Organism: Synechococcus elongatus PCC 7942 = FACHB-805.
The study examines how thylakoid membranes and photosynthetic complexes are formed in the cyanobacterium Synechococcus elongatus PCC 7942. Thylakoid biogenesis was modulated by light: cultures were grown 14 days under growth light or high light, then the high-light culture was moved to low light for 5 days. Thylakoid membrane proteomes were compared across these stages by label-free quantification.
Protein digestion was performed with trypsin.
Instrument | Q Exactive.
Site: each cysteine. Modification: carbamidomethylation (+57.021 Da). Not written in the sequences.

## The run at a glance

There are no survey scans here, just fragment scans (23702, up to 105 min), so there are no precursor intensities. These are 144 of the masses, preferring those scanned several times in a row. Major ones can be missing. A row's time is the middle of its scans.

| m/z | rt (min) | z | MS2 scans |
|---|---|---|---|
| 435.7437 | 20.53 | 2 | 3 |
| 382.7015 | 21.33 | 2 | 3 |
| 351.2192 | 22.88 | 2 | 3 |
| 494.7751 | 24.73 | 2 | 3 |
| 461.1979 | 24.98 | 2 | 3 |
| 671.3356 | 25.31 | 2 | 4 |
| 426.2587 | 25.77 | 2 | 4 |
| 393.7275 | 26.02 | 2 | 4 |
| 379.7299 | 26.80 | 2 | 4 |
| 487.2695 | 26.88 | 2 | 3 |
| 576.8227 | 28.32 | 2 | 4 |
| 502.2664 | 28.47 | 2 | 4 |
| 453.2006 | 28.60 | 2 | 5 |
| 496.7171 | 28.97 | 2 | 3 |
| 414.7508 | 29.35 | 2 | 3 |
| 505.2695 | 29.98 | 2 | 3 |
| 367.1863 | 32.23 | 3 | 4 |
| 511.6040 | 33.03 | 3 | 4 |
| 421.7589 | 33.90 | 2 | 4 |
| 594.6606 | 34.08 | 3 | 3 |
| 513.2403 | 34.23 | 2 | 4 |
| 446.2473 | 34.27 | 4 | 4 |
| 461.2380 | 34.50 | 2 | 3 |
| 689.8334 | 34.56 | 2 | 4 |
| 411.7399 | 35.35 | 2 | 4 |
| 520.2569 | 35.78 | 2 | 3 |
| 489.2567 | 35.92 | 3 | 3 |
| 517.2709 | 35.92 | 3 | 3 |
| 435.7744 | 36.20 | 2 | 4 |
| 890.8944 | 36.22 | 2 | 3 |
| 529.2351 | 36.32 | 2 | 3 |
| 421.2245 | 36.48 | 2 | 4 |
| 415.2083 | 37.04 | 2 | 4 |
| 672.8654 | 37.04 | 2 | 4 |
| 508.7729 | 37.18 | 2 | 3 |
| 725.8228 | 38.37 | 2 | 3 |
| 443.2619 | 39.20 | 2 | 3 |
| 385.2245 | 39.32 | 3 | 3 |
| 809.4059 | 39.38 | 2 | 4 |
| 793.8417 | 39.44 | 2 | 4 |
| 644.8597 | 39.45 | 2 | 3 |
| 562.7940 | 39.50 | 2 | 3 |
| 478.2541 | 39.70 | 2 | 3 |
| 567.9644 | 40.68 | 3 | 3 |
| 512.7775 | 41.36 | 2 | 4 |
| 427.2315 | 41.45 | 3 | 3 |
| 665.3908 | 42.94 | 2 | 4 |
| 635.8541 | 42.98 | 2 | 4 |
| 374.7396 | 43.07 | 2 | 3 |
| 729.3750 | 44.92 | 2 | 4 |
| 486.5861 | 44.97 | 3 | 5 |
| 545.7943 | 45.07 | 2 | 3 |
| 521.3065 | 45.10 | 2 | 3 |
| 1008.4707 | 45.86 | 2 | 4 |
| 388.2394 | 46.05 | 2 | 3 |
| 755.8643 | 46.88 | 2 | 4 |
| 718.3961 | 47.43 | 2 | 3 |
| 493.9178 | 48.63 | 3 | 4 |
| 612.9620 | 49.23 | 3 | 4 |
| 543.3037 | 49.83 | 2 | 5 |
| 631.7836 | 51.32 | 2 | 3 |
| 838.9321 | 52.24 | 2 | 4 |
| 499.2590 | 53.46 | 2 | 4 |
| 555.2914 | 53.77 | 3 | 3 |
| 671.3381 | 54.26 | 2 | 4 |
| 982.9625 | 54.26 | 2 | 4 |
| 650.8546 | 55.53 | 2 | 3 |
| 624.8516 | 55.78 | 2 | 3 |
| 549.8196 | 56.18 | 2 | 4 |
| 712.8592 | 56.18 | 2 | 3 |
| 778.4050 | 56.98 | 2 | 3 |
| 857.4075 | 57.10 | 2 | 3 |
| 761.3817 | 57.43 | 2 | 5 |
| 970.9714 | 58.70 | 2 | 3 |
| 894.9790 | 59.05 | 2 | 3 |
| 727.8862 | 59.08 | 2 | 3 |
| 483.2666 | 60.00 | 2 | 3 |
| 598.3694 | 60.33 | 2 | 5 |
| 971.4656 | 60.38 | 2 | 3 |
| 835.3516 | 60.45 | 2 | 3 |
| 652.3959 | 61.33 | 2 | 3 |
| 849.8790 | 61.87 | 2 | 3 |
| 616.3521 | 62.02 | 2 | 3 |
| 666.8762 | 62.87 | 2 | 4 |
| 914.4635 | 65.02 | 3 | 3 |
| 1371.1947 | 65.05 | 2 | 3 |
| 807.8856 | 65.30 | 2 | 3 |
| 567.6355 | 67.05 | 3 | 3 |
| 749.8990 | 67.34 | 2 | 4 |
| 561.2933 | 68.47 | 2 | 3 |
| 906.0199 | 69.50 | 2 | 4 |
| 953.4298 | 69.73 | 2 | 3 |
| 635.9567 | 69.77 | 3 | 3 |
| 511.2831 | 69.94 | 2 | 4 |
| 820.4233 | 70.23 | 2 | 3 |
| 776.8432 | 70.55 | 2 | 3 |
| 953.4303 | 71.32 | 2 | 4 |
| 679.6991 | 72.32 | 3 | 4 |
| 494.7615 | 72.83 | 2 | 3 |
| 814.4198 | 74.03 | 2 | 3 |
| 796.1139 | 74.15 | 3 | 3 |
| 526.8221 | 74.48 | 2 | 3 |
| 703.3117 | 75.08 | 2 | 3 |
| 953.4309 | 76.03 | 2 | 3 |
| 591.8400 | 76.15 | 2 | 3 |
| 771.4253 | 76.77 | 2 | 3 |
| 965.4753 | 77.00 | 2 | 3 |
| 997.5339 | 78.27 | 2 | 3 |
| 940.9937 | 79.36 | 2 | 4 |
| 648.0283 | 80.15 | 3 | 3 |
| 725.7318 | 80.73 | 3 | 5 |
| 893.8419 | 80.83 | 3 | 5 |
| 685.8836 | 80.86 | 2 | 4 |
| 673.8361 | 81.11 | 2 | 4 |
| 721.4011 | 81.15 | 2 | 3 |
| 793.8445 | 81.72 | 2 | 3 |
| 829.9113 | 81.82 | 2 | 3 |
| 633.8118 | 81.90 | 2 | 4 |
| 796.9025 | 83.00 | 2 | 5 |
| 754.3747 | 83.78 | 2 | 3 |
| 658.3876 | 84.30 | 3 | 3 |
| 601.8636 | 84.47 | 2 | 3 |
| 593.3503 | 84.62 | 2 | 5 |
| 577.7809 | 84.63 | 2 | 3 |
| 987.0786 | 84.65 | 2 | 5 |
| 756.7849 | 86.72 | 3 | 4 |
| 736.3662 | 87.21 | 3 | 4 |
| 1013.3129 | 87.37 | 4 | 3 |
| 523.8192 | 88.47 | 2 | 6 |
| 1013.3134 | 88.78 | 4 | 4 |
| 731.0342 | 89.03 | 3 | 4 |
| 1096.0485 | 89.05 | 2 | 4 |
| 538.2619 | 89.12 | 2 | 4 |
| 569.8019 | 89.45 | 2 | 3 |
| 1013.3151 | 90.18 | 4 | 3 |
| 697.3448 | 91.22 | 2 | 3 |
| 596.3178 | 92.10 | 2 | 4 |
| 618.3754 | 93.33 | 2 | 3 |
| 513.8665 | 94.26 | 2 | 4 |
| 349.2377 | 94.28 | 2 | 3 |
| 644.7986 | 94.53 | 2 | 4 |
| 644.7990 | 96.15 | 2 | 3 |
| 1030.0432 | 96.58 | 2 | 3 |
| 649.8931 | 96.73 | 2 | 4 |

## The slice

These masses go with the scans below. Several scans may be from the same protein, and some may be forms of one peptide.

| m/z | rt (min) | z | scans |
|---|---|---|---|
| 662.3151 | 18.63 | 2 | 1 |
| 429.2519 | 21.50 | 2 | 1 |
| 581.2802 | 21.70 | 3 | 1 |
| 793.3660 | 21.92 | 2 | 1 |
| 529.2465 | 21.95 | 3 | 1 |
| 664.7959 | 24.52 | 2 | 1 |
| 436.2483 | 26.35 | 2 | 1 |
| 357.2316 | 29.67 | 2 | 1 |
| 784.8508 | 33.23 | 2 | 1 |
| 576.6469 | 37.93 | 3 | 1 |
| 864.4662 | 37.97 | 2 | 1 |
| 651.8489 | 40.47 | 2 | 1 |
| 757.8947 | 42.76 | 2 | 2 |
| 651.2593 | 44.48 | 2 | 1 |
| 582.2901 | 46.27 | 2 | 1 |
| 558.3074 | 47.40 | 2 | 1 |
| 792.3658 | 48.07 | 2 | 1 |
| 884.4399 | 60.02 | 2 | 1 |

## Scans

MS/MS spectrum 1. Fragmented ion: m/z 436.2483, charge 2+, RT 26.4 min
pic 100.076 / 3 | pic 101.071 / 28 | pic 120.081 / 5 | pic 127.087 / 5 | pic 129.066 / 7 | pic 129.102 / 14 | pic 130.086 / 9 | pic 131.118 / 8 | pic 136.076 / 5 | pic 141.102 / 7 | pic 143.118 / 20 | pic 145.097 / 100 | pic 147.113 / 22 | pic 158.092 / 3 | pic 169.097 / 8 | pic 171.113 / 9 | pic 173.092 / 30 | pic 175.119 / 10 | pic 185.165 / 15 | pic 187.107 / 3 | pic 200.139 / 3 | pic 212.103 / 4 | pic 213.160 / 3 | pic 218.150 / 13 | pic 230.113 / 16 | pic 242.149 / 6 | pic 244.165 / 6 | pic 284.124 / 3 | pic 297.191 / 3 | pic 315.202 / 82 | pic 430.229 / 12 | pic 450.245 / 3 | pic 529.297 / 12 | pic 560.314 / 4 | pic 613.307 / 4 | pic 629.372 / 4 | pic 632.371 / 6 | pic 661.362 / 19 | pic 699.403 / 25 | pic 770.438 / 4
Peptide: TAGIVDPAK, probability 99%
Identified fragments: y1 = 147.113; y2 = 218.150; y3 = 315.202; y4 = 430.229; y5 = 529.297; y7 = 699.403; y8 = 770.438; b2 = 173.092; b3 = 230.113; y1-18 = 129.102; y1-17 = 130.086; y2-18 = 200.139; y3-18 = 297.191; b3-18 = 212.103; a2 = 145.097; internal-AG-28 = 101.071; internal-AG = 129.066; internal-PA-28 = 141.102; internal-GI-28 = 143.118; internal-PA = 169.097; internal-GI = 171.113; internal-IV-28 = 185.165; internal-IV = 213.160; internal-AGI = 242.149; internal-DPA = 284.124

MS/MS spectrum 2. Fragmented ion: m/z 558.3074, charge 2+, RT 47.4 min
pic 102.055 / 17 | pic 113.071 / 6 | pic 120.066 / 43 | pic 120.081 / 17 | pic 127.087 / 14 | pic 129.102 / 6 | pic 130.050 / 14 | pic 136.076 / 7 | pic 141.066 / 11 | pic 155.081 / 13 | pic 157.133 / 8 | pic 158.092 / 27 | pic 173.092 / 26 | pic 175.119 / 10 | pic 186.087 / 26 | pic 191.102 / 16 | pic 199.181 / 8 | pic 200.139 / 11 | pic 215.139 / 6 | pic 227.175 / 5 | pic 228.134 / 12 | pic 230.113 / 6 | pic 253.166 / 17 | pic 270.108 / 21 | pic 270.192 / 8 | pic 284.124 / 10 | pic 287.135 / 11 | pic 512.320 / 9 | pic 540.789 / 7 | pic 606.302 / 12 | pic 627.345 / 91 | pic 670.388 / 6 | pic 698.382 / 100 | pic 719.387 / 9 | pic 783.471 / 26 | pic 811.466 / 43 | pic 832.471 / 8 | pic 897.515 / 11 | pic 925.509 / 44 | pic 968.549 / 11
Peptide: LRLEDAINAT, probability 50%; or LRIEDALNAT, probability 50%
Mass alone cannot separate the I and L versions.
Identified fragments, assuming the first: y1 = 120.066; y2 = 191.102; b2 = 270.192; b4 = 512.320; b5 = 627.345; b6 = 698.382; b7 = 811.466; b8 = 925.509; y1-18 = 102.055; y2-18 = 173.092; y3-18 = 287.135; b2-17 = 253.166; a6 = 670.388; a7 = 783.471; a8 = 897.515; internal-NA-28 = 158.092; internal-NA = 186.087; internal-IN-28 = 200.139; internal-IN = 228.134

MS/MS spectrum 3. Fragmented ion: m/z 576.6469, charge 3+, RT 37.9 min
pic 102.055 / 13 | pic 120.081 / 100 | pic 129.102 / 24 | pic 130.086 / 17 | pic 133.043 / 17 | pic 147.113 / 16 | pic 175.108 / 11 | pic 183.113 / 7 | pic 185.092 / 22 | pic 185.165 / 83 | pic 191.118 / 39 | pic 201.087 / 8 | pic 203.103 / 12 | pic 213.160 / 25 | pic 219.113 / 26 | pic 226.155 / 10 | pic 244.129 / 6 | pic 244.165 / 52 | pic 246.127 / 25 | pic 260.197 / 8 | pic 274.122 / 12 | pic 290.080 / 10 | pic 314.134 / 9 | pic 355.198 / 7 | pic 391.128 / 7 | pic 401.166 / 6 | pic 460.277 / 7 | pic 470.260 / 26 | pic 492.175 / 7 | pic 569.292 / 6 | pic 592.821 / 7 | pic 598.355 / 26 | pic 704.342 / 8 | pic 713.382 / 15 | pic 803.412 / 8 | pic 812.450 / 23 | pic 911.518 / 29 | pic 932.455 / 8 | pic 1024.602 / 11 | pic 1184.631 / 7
Peptide: VLTTECIVVDKPEPK, probability 99%
Identified fragments: y1 = 147.113; y2 = 244.165; y4 = 470.260; y5 = 598.355; y6 = 713.382; y7 = 812.450; y8 = 911.518; y9 = 1024.602; y10 = 1184.631; y10^2 = 592.821; b2 = 213.160; y1-18 = 129.102; y1-17 = 130.086; y2-18 = 226.155; y3-18 = 355.198; a2 = 185.165; internal-TT-28 = 175.108; internal-TT-18 = 185.092; internal-TT = 203.103; internal-DK = 244.129; internal-CI-28 = 246.127; internal-CI = 274.122; internal-EC = 290.080; internal-TEC = 391.128; internal-TTEC = 492.175; imm. E = 102.055; imm. C(cam) = 133.043

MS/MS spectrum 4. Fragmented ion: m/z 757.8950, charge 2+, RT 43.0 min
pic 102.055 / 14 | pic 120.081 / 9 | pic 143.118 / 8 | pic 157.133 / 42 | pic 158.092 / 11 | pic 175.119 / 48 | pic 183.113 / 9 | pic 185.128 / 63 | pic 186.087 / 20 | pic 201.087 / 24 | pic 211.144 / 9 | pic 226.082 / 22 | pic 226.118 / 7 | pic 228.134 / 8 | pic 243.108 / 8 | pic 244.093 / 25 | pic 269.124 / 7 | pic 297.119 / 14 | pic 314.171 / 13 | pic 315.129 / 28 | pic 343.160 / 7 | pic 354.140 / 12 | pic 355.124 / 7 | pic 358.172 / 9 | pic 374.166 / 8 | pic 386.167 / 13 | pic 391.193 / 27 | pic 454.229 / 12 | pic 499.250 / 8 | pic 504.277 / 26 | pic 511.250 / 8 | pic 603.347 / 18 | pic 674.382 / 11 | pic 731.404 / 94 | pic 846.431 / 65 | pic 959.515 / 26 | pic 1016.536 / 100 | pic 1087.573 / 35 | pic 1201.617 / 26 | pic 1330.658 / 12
Peptide: IAENAGLN[+0.9840]GAVISER, probability 99%
Identified fragments: y1 = 175.119; y3 = 391.193; y4 = 504.277; y5 = 603.347; y6 = 674.382; y7 = 731.404; y8 = 846.431; y9 = 959.515; y10 = 1016.536; y11 = 1087.573; y12 = 1201.617; y13 = 1330.658; b2 = 185.128; b3 = 314.171; b5 = 499.250; y1-17 = 158.092; y3-17 = 374.166; a2 = 157.133; internal-NA = 186.087; internal-AE = 201.087; internal-EN-18 = 226.082; internal-GAV = 228.134; internal-NAG = 243.108; internal-EN = 244.093; internal-AEN-18 = 297.119; internal-AEN = 315.129; internal-GLN[+0.9840]G = 343.160; internal-AENA = 386.167; imm. E = 102.055

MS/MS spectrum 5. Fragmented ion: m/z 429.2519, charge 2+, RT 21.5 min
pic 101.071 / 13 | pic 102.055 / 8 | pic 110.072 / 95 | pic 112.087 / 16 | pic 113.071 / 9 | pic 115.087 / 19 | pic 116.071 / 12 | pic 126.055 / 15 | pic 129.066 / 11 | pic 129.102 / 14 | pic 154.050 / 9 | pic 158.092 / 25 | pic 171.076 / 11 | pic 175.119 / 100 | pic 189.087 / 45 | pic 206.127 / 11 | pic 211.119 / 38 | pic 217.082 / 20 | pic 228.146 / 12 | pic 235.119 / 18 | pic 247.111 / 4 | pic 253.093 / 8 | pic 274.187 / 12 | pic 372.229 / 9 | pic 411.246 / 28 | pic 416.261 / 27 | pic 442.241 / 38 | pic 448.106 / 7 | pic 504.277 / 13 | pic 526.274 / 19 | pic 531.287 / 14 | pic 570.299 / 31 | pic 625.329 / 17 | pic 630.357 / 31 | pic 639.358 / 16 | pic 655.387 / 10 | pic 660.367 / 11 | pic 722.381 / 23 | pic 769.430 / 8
Peptide: ARVDQIR, probability 99%
Identified fragments: y1 = 175.119; y3 = 416.261; y4 = 531.287; y5 = 630.357; b2 = 228.146; b4 = 442.241; b5 = 570.299; y1-17 = 158.092; y6-17 = 769.430; b2-17 = 211.119; imm. Q = 101.071; imm. R-17 = 112.087

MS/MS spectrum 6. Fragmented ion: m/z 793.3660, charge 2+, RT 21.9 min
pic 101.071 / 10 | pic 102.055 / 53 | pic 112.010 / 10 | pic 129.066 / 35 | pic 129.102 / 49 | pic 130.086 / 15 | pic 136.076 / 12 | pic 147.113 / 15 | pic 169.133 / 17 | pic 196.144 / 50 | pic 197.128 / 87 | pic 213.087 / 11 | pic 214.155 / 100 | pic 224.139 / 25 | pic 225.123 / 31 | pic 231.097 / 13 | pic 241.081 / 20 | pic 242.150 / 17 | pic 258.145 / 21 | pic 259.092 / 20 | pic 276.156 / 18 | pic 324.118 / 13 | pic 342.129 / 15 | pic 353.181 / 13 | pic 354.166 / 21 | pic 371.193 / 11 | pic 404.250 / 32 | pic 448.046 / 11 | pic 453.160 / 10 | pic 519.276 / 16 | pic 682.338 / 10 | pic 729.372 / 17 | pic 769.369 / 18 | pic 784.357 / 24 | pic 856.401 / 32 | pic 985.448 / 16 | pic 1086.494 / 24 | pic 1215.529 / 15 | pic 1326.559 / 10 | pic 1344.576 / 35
Peptide: QIEETESSYDKEK, probability 99%
Identified fragments: y1 = 147.113; y2 = 276.156; y3 = 404.250; y4 = 519.276; y5 = 682.338; y6 = 769.369; y7 = 856.401; y8 = 985.448; y9 = 1086.494; y10 = 1215.529; y11 = 1344.576; b2 = 242.150; b3 = 371.193; y1-18 = 129.102; y1-17 = 130.086; y2-18 = 258.145; y11-18 = 1326.559; b2-18 = 224.139; b2-17 = 225.123; b3-18 = 353.181; b3-17 = 354.166; a1 = 101.071; a2 = 214.155; precursor-18^2 = 784.357; internal-ET-18 = 213.087; internal-ET = 231.097; internal-EE-18 = 241.081; internal-EE = 259.092; internal-SSYD = 453.160; imm. E = 102.055; imm. Y = 136.076

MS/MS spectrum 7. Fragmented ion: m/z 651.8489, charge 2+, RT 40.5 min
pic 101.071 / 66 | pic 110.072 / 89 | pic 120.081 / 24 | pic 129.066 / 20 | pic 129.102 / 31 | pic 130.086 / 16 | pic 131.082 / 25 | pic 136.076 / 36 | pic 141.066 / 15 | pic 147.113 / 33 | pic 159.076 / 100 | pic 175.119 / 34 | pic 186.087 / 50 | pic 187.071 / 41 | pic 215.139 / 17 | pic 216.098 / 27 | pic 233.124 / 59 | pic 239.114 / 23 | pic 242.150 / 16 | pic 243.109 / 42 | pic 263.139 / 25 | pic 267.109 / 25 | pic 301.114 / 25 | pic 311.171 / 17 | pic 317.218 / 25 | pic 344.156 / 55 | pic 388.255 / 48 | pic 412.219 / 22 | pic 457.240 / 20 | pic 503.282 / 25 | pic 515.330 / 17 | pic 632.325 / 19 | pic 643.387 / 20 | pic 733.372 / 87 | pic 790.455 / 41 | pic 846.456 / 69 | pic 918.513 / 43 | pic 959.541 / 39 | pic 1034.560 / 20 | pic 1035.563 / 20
Peptide: TGGQLITEDAGLK, probability 99%
Identified fragments: y1 = 147.113; y3 = 317.218; y4 = 388.255; y5 = 503.282; y6 = 632.325; y7 = 733.372; y8 = 846.456; y9 = 959.541; b2 = 159.076; b3 = 216.098; b4 = 344.156; b5 = 457.240; y1-18 = 129.102; y1-17 = 130.086; b2-18 = 141.066; a2 = 131.082; internal-AG = 129.066; internal-GQ = 186.087; internal-DA = 187.071; internal-IT = 215.139; internal-QL = 242.150; internal-GGQ = 243.109; imm. Q = 101.071

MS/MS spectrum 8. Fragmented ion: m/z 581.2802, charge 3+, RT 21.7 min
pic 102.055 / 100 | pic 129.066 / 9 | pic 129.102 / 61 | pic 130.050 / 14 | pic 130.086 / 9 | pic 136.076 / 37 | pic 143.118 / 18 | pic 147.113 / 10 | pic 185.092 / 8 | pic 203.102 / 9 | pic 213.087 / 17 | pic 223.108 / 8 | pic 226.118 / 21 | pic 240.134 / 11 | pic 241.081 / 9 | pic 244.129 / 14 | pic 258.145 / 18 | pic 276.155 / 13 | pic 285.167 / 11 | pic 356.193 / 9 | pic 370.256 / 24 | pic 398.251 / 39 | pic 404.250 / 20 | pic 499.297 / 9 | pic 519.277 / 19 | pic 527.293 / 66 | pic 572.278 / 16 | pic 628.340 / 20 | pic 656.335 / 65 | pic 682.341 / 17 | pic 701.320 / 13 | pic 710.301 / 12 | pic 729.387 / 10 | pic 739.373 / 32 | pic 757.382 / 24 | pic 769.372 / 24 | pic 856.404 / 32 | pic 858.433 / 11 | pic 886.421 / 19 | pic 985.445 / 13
Relative to scan 6, this peptide measures about 156.10 Da heavier. Recurring here: scan 6's y1, y2, y3, y4, y5, y6, y7 and y8. Shifted by that mass: scan 6's b2 to 398.251 (b3 here), b3 to 527.293 (b4 here).
Peptide: RQIEETESSYDKEK, probability 99%
Identified fragments: y1 = 147.113; y2 = 276.155; y3 = 404.250; y4 = 519.277; y5 = 682.341; y6 = 769.372; y7 = 856.404; y8 = 985.445; b2 = 285.167; b3 = 398.251; b4 = 527.293; b5 = 656.335; b6 = 757.382; b7 = 886.421; y1-18 = 129.102; y1-17 = 130.086; y2-18 = 258.145; b6-18 = 739.373; a3 = 370.256; a4 = 499.297; a5 = 628.340; a6 = 729.387; a7 = 858.433; internal-DK = 244.129; imm. E = 102.055; imm. Y = 136.076

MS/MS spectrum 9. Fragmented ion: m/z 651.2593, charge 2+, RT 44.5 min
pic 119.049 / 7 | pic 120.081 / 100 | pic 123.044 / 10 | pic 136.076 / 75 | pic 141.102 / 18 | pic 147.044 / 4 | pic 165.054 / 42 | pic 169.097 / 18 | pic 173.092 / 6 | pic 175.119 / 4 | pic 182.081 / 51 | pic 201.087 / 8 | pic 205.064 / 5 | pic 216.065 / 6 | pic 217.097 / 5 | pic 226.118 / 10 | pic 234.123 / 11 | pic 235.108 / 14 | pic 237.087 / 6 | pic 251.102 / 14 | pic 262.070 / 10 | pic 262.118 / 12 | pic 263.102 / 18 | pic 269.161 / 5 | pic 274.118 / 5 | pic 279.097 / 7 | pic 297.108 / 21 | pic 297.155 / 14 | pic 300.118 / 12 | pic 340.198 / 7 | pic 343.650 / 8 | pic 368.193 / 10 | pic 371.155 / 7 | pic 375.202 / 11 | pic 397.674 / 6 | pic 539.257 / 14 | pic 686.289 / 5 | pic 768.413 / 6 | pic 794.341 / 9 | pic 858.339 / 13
Peptide: APAGAGGGM[+15.9949]GDFDY, probability 99%
Identified fragments: y1 = 182.081; y2 = 297.108; b2 = 169.097; b4 = 297.155; b5 = 368.193; b8 = 539.257; b9 = 686.289; b11 = 858.339; y2-18 = 279.097; b11-64 = 794.341; a2 = 141.102; a4 = 269.161; a5 = 340.198; internal-GM[+15.9949] = 205.064; internal-PAG = 226.118; internal-DF-28 = 235.108; internal-DF = 263.102; imm. F = 120.081; imm. Y = 136.076

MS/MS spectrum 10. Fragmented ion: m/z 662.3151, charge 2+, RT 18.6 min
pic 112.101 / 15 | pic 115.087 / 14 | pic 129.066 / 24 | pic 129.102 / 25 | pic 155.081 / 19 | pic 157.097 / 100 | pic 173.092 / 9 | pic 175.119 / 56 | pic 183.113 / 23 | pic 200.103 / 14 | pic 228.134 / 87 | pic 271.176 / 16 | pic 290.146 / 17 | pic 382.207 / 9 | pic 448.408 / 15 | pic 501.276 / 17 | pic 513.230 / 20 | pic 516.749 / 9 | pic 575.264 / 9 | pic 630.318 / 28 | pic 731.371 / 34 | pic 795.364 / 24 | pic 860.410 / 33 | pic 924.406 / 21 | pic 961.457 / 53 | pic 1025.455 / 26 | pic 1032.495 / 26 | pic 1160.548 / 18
Peptide: VGAATETEM[+15.9949]KDR, probability 99%
Identified fragments: y1 = 175.119; y2 = 290.146; y6 = 795.364; y7 = 924.406; y8 = 1025.455; y8^2 = 513.230; b2 = 157.097; b3 = 228.134; b11^2 = 575.264; y4-64 = 501.276; y5-64 = 630.318; y6-64 = 731.371; y7-64 = 860.410; y8-64 = 961.457; y9-64 = 1032.495; y11-64 = 1160.548; b5-18 = 382.207; a2 = 129.102; internal-GA = 129.066; internal-AT-18 = 155.081; internal-AT = 173.092; internal-GAA = 200.103

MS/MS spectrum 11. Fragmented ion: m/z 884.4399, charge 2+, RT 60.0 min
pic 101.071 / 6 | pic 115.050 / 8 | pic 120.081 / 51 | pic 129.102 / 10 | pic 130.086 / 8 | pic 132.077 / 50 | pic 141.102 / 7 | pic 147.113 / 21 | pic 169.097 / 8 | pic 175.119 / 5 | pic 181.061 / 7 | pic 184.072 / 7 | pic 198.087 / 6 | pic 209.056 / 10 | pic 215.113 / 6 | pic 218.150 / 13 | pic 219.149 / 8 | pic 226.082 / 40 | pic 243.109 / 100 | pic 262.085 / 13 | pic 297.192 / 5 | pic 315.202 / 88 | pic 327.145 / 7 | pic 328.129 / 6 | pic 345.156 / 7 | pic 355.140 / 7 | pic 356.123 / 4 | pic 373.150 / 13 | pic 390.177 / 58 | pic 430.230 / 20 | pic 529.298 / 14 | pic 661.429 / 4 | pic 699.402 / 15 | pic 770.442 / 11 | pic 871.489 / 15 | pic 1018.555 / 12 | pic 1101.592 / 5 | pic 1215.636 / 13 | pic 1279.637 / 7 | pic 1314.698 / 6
Relative to scan 1, this peptide measures about 896.38 Da heavier. Shared peaks include that scan's y1, y2, y3, y4, y5, y7 and y8.
Peptide: NQFVNM[+15.9949]FTAGIVDPAK, probability 99%
Identified fragments: y1 = 147.113; y2 = 218.150; y3 = 315.202; y4 = 430.230; y5 = 529.298; y7 = 699.402; y8 = 770.442; y9 = 871.489; y10 = 1018.555; y12 = 1279.637; b2 = 243.109; b3 = 390.177; y1-18 = 129.102; y1-17 = 130.086; y3-18 = 297.192; y11-64 = 1101.592; y12-64 = 1215.636; y13-64 = 1314.698; b2-17 = 226.082; b3-17 = 373.150; a2 = 215.113; internal-PA-28 = 141.102; internal-PA = 169.097; internal-NM[+15.9949] = 262.085; imm. Q = 101.071; imm. F = 120.081

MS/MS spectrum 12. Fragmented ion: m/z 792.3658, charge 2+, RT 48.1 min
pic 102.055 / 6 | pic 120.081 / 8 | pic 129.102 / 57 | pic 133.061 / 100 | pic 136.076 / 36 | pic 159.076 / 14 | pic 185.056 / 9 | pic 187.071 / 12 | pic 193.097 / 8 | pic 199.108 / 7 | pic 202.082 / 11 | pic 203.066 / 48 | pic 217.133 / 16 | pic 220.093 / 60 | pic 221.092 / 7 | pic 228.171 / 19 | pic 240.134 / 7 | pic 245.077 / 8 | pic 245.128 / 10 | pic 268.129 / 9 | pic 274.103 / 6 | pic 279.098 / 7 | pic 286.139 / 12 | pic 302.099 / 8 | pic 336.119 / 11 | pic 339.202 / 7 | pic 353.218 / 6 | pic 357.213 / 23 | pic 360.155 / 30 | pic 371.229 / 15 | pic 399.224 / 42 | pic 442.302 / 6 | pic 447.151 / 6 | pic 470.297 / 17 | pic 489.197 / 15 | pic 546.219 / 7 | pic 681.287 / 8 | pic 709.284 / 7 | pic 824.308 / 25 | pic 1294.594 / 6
Peptide: VKELPFDEGYDASN, probability 90%
Identified fragments: y1 = 133.061; y2 = 220.093; b2 = 228.171; b3 = 357.213; b4 = 470.297; y2-18 = 202.082; y2-17 = 203.066; y3-17 = 274.103; b3-18 = 339.202; a4 = 442.302; internal-AS = 159.076; internal-EG = 187.071; internal-GY-28 = 193.097; internal-PF-28 = 217.133; internal-GY = 221.092; internal-DE = 245.077; internal-PF = 245.128; internal-YD = 279.098; internal-DEG = 302.099; internal-GYD = 336.119; internal-KEL-18 = 353.218; internal-PFD = 360.155; internal-KEL = 371.229; internal-PFDE = 489.197; internal-PFDEG = 546.219; internal-PFDEGY = 709.284; imm. E = 102.055; imm. F = 120.081; imm. Y = 136.076

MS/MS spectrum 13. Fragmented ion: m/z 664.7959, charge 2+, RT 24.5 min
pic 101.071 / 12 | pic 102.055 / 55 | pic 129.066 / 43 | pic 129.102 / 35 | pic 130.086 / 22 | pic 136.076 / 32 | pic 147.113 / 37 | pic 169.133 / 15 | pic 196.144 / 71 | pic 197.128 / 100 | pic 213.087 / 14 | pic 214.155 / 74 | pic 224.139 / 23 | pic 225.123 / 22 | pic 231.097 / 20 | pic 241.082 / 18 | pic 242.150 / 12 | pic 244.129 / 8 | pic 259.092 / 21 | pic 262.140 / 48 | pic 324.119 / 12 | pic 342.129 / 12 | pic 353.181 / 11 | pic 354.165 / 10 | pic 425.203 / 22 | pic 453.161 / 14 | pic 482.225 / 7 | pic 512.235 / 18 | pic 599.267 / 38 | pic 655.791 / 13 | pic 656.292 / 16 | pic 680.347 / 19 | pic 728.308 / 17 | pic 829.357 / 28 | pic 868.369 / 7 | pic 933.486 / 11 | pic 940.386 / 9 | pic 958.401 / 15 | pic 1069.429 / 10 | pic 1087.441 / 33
Compared with scan 6, the neutral mass is about 257.14 Da lighter. The peaks in common include that scan's b2 and y1. Moved by the same mass: that scan's y4 to 262.140 (y2 here), y5 to 425.203 (y3 here), y6 to 512.235 (y4 here), y7 to 599.267 (y5 here), y8 to 728.308 (y6 here).
Peptide: QIEETESSYDK, probability 99%
Identified fragments: y1 = 147.113; y2 = 262.140; y3 = 425.203; y4 = 512.235; y5 = 599.267; y6 = 728.308; y7 = 829.357; y8 = 958.401; y9 = 1087.441; b2 = 242.150; y1-18 = 129.102; y1-17 = 130.086; y2-18 = 244.129; y8-18 = 940.386; y9-18 = 1069.429; b2-18 = 224.139; b2-17 = 225.123; b3-18 = 353.181; b3-17 = 354.165; b4-18 = 482.225; a1 = 101.071; a2 = 214.155; precursor-18^2 = 655.791; internal-ET-18 = 213.087; internal-ET = 231.097; internal-EE-18 = 241.082; internal-EE = 259.092; internal-SSYD = 453.161; imm. E = 102.055; imm. Y = 136.076; precursor-18^2 isotope = 656.292

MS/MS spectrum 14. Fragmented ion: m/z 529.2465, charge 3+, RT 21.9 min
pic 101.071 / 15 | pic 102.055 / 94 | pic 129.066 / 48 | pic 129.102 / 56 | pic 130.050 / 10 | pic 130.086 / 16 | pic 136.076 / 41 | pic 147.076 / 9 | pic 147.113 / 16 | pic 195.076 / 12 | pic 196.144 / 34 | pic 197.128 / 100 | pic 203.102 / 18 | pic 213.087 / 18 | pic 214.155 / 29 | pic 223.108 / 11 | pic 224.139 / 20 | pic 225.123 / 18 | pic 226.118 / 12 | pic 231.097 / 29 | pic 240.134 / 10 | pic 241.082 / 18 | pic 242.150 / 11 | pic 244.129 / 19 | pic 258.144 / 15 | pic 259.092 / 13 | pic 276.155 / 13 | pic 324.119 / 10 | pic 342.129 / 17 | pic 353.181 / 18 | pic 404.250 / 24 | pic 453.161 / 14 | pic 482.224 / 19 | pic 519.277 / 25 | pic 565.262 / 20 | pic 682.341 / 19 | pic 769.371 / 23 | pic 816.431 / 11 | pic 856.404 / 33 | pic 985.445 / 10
The same neutral mass as scan 6, in a different charge state and at about the same time. Recurring here: that scan's y1, y2, y3, y4, y5, y6, y7 and y8.
Peptide: QIEETESSYDKEK, probability 99%
Identified fragments: y1 = 147.113; y2 = 276.155; y3 = 404.250; y4 = 519.277; y5 = 682.341; y6 = 769.371; y7 = 856.404; y8 = 985.445; b2 = 242.150; y1-18 = 129.102; y1-17 = 130.086; y2-18 = 258.144; b2-18 = 224.139; b2-17 = 225.123; b3-18 = 353.181; b4-18 = 482.224; a1 = 101.071; a2 = 214.155; internal-SSYD = 453.161; imm. E = 102.055; imm. Y = 136.076

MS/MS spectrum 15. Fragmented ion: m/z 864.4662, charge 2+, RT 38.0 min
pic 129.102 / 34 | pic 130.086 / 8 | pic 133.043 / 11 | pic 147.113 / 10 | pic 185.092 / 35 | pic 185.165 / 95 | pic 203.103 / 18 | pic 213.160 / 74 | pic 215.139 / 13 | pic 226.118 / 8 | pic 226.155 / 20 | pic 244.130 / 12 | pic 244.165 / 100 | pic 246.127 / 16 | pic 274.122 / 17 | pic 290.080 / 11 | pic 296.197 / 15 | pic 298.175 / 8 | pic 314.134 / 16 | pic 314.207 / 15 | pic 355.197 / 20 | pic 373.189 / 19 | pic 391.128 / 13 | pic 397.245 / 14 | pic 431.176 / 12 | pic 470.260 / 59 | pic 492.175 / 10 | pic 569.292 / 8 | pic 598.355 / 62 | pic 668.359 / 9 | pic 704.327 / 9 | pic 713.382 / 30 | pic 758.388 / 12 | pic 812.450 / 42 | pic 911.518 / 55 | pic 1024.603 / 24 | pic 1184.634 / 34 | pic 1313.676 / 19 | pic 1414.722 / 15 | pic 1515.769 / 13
Same neutral mass as scan 3, at another charge and at about the same time. Recurring here: that scan's y2, y4, y5, y6, y7, y8, y9 and y10.
Peptide: VLTTECIVVDKPEPK, probability 99%
Identified fragments: y1 = 147.113; y2 = 244.165; y4 = 470.260; y5 = 598.355; y6 = 713.382; y7 = 812.450; y8 = 911.518; y9 = 1024.603; y10 = 1184.634; y11 = 1313.676; y12 = 1414.722; y13 = 1515.769; y13^2 = 758.388; b2 = 213.160; b3 = 314.207; b6 = 704.327; y1-18 = 129.102; y1-17 = 130.086; y2-18 = 226.155; y3-18 = 355.197; b3-18 = 296.197; b4-18 = 397.245; a2 = 185.165; internal-TT-18 = 185.092; internal-TT = 203.103; internal-LT = 215.139; internal-DK = 244.130; internal-CI-28 = 246.127; internal-CI = 274.122; internal-EC = 290.080; internal-CIV = 373.189; internal-TEC = 391.128; internal-TTEC = 492.175; imm. C(cam) = 133.043

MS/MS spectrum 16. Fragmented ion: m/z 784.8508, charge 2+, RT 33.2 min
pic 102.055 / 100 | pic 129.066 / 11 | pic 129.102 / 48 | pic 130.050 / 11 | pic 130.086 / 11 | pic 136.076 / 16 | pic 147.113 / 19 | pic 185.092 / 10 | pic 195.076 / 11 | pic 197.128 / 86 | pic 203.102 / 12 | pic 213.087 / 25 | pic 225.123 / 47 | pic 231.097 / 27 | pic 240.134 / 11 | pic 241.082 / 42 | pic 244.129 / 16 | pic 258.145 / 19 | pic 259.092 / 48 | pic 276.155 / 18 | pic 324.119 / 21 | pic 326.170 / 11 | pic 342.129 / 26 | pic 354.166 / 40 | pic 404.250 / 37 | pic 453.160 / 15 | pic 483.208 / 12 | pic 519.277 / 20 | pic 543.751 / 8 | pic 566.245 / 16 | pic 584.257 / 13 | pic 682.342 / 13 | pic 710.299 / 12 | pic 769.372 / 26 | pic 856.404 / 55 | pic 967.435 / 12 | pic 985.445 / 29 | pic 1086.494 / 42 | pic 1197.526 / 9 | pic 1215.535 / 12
Relative to scan 6, the neutral mass is about 17.03 Da lighter. The peaks in common include scan 6's y3, y4, y5, y6, y7, y8, y9 and y10. Shifted by that mass: scan 6's b2 to 225.123, b3 to 354.166.
Peptide: [-17.0265]-QIEETESSYDKEK, probability 99%
Identified fragments: y1 = 147.113; y2 = 276.155; y3 = 404.250; y4 = 519.277; y5 = 682.342; y6 = 769.372; y7 = 856.404; y8 = 985.445; y9 = 1086.494; y9^2 = 543.751; y10 = 1215.535; b2 = 225.123; b3 = 354.166; b4 = 483.208; b5 = 584.257; y1-18 = 129.102; y1-17 = 130.086; y2-18 = 258.145; y8-18 = 967.435; y10-18 = 1197.526; b5-18 = 566.245; a2 = 197.128; a3 = 326.170; internal-ET-28 = 203.102; internal-ET-18 = 213.087; internal-ET = 231.097; internal-EE-18 = 241.082; internal-DK = 244.129; internal-EE = 259.092; internal-SSYD = 453.160; imm. E = 102.055; imm. Y = 136.076

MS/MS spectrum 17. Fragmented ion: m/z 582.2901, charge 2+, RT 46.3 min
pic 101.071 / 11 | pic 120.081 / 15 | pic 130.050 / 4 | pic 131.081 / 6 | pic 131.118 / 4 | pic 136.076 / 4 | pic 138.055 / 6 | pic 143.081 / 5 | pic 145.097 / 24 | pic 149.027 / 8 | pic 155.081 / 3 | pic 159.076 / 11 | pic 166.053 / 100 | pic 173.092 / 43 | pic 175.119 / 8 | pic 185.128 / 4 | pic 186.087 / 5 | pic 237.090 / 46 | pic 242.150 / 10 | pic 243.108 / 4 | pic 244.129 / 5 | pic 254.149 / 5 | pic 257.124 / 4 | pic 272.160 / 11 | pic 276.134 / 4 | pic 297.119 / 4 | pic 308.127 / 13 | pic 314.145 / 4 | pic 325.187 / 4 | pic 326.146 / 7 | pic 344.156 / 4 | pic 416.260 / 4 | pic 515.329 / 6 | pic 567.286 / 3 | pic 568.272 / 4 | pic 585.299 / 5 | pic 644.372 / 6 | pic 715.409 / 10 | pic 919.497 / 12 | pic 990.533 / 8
Peptide: SALQNAASIAAM[+15.9949], probability 99%
Identified fragments: y1 = 166.053; y2 = 237.090; y3 = 308.127; b2 = 159.076; b3 = 272.160; b6 = 585.299; y2-64 = 173.092; y3-64 = 244.129; b3-18 = 254.149; b6-18 = 567.286; b6-17 = 568.272; a2 = 131.081; internal-AA = 143.081; internal-AL = 185.128; internal-NA = 186.087; internal-LQ = 242.150; internal-QN = 243.108; internal-NAA = 257.124; internal-QNA = 314.145; internal-NAAS = 344.156; imm. Q = 101.071

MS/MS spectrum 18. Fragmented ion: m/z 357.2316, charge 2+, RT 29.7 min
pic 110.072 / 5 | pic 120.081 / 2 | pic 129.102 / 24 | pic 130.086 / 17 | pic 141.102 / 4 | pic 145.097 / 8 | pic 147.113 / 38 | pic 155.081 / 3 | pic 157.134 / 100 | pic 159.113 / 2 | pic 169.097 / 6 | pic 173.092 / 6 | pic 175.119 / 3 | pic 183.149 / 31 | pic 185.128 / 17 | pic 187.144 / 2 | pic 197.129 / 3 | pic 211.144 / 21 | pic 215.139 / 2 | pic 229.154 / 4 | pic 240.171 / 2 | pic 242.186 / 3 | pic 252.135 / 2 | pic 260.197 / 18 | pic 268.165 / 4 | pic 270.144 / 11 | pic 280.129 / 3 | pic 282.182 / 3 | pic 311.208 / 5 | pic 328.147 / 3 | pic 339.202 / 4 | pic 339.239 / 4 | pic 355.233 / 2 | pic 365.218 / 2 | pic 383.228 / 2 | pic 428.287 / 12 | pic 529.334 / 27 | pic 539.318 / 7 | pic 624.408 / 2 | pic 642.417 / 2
Peptide: ALTAPLK, probability 98%
Identified fragments: y1 = 147.113; y2 = 260.197; y4 = 428.287; y5 = 529.334; y6 = 642.417; b2 = 185.128; y1-18 = 129.102; y1-17 = 130.086; y2-18 = 242.186; y3-18 = 339.239; y6-18 = 624.408; b3-18 = 268.165; b4-18 = 339.202; a2 = 157.134; internal-AP-28 = 141.102; internal-TA-28 = 145.097; internal-TA-18 = 155.081; internal-AP = 169.097; internal-TA = 173.092; internal-PL-28 = 183.149; internal-LT-28 = 187.144; internal-LT-18 = 197.129; internal-PL = 211.144; internal-LT = 215.139; internal-TAP-18 = 252.135; internal-TAP = 270.144; internal-APL = 282.182; internal-LTAP = 383.228

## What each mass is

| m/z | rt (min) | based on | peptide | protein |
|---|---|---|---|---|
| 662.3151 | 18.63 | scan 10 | VGAATETEM[+15.9949]KDR | groEL |
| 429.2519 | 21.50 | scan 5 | ARVDQIR | groEL |
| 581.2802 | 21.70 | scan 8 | RQIEETESSYDKEK | groEL |
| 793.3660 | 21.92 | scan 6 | QIEETESSYDKEK | groEL |
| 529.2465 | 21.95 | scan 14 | QIEETESSYDKEK | groEL |
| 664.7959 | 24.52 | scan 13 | QIEETESSYDK | groEL |
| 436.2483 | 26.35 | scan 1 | TAGIVDPAK | groEL |
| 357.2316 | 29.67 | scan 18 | ALTAPLK | groEL |
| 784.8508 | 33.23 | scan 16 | [-17.0265]-QIEETESSYDKEK | groEL |
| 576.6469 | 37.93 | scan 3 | VLTTECIVVDKPEPK | groEL |
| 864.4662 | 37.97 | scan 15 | VLTTECIVVDKPEPK | groEL |
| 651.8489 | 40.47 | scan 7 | TGGQLITEDAGLK | groEL |
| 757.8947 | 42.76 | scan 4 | IAENAGLN[+0.9840]GAVISER | groEL |
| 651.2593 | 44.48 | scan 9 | APAGAGGGM[+15.9949]GDFDY | groEL |
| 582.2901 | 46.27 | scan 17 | SALQNAASIAAM[+15.9949] | groEL |
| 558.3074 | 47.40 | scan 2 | LRLEDAINAT (I or L uncertain) | groEL (or a close relative) |
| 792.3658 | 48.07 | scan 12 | VKELPFDEGYDASN | groEL |
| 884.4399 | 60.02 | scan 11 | NQFVNM[+15.9949]FTAGIVDPAK | groEL |

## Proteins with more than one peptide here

- Scans 1, 2, 3, 4, 5, 6, 7, 8, 9, 10, 11, 12, 13, 14, 15, 16, 17 and 18: 15 peptides of Chaperonin GroEL (groEL, P22879). These scans cover residues 295-307, 342-362, 379-390, 392-401, 446-452, 454-498, 502-528 and 531-544 of its 544 residues. 1 of the peptides could also come from a close relative.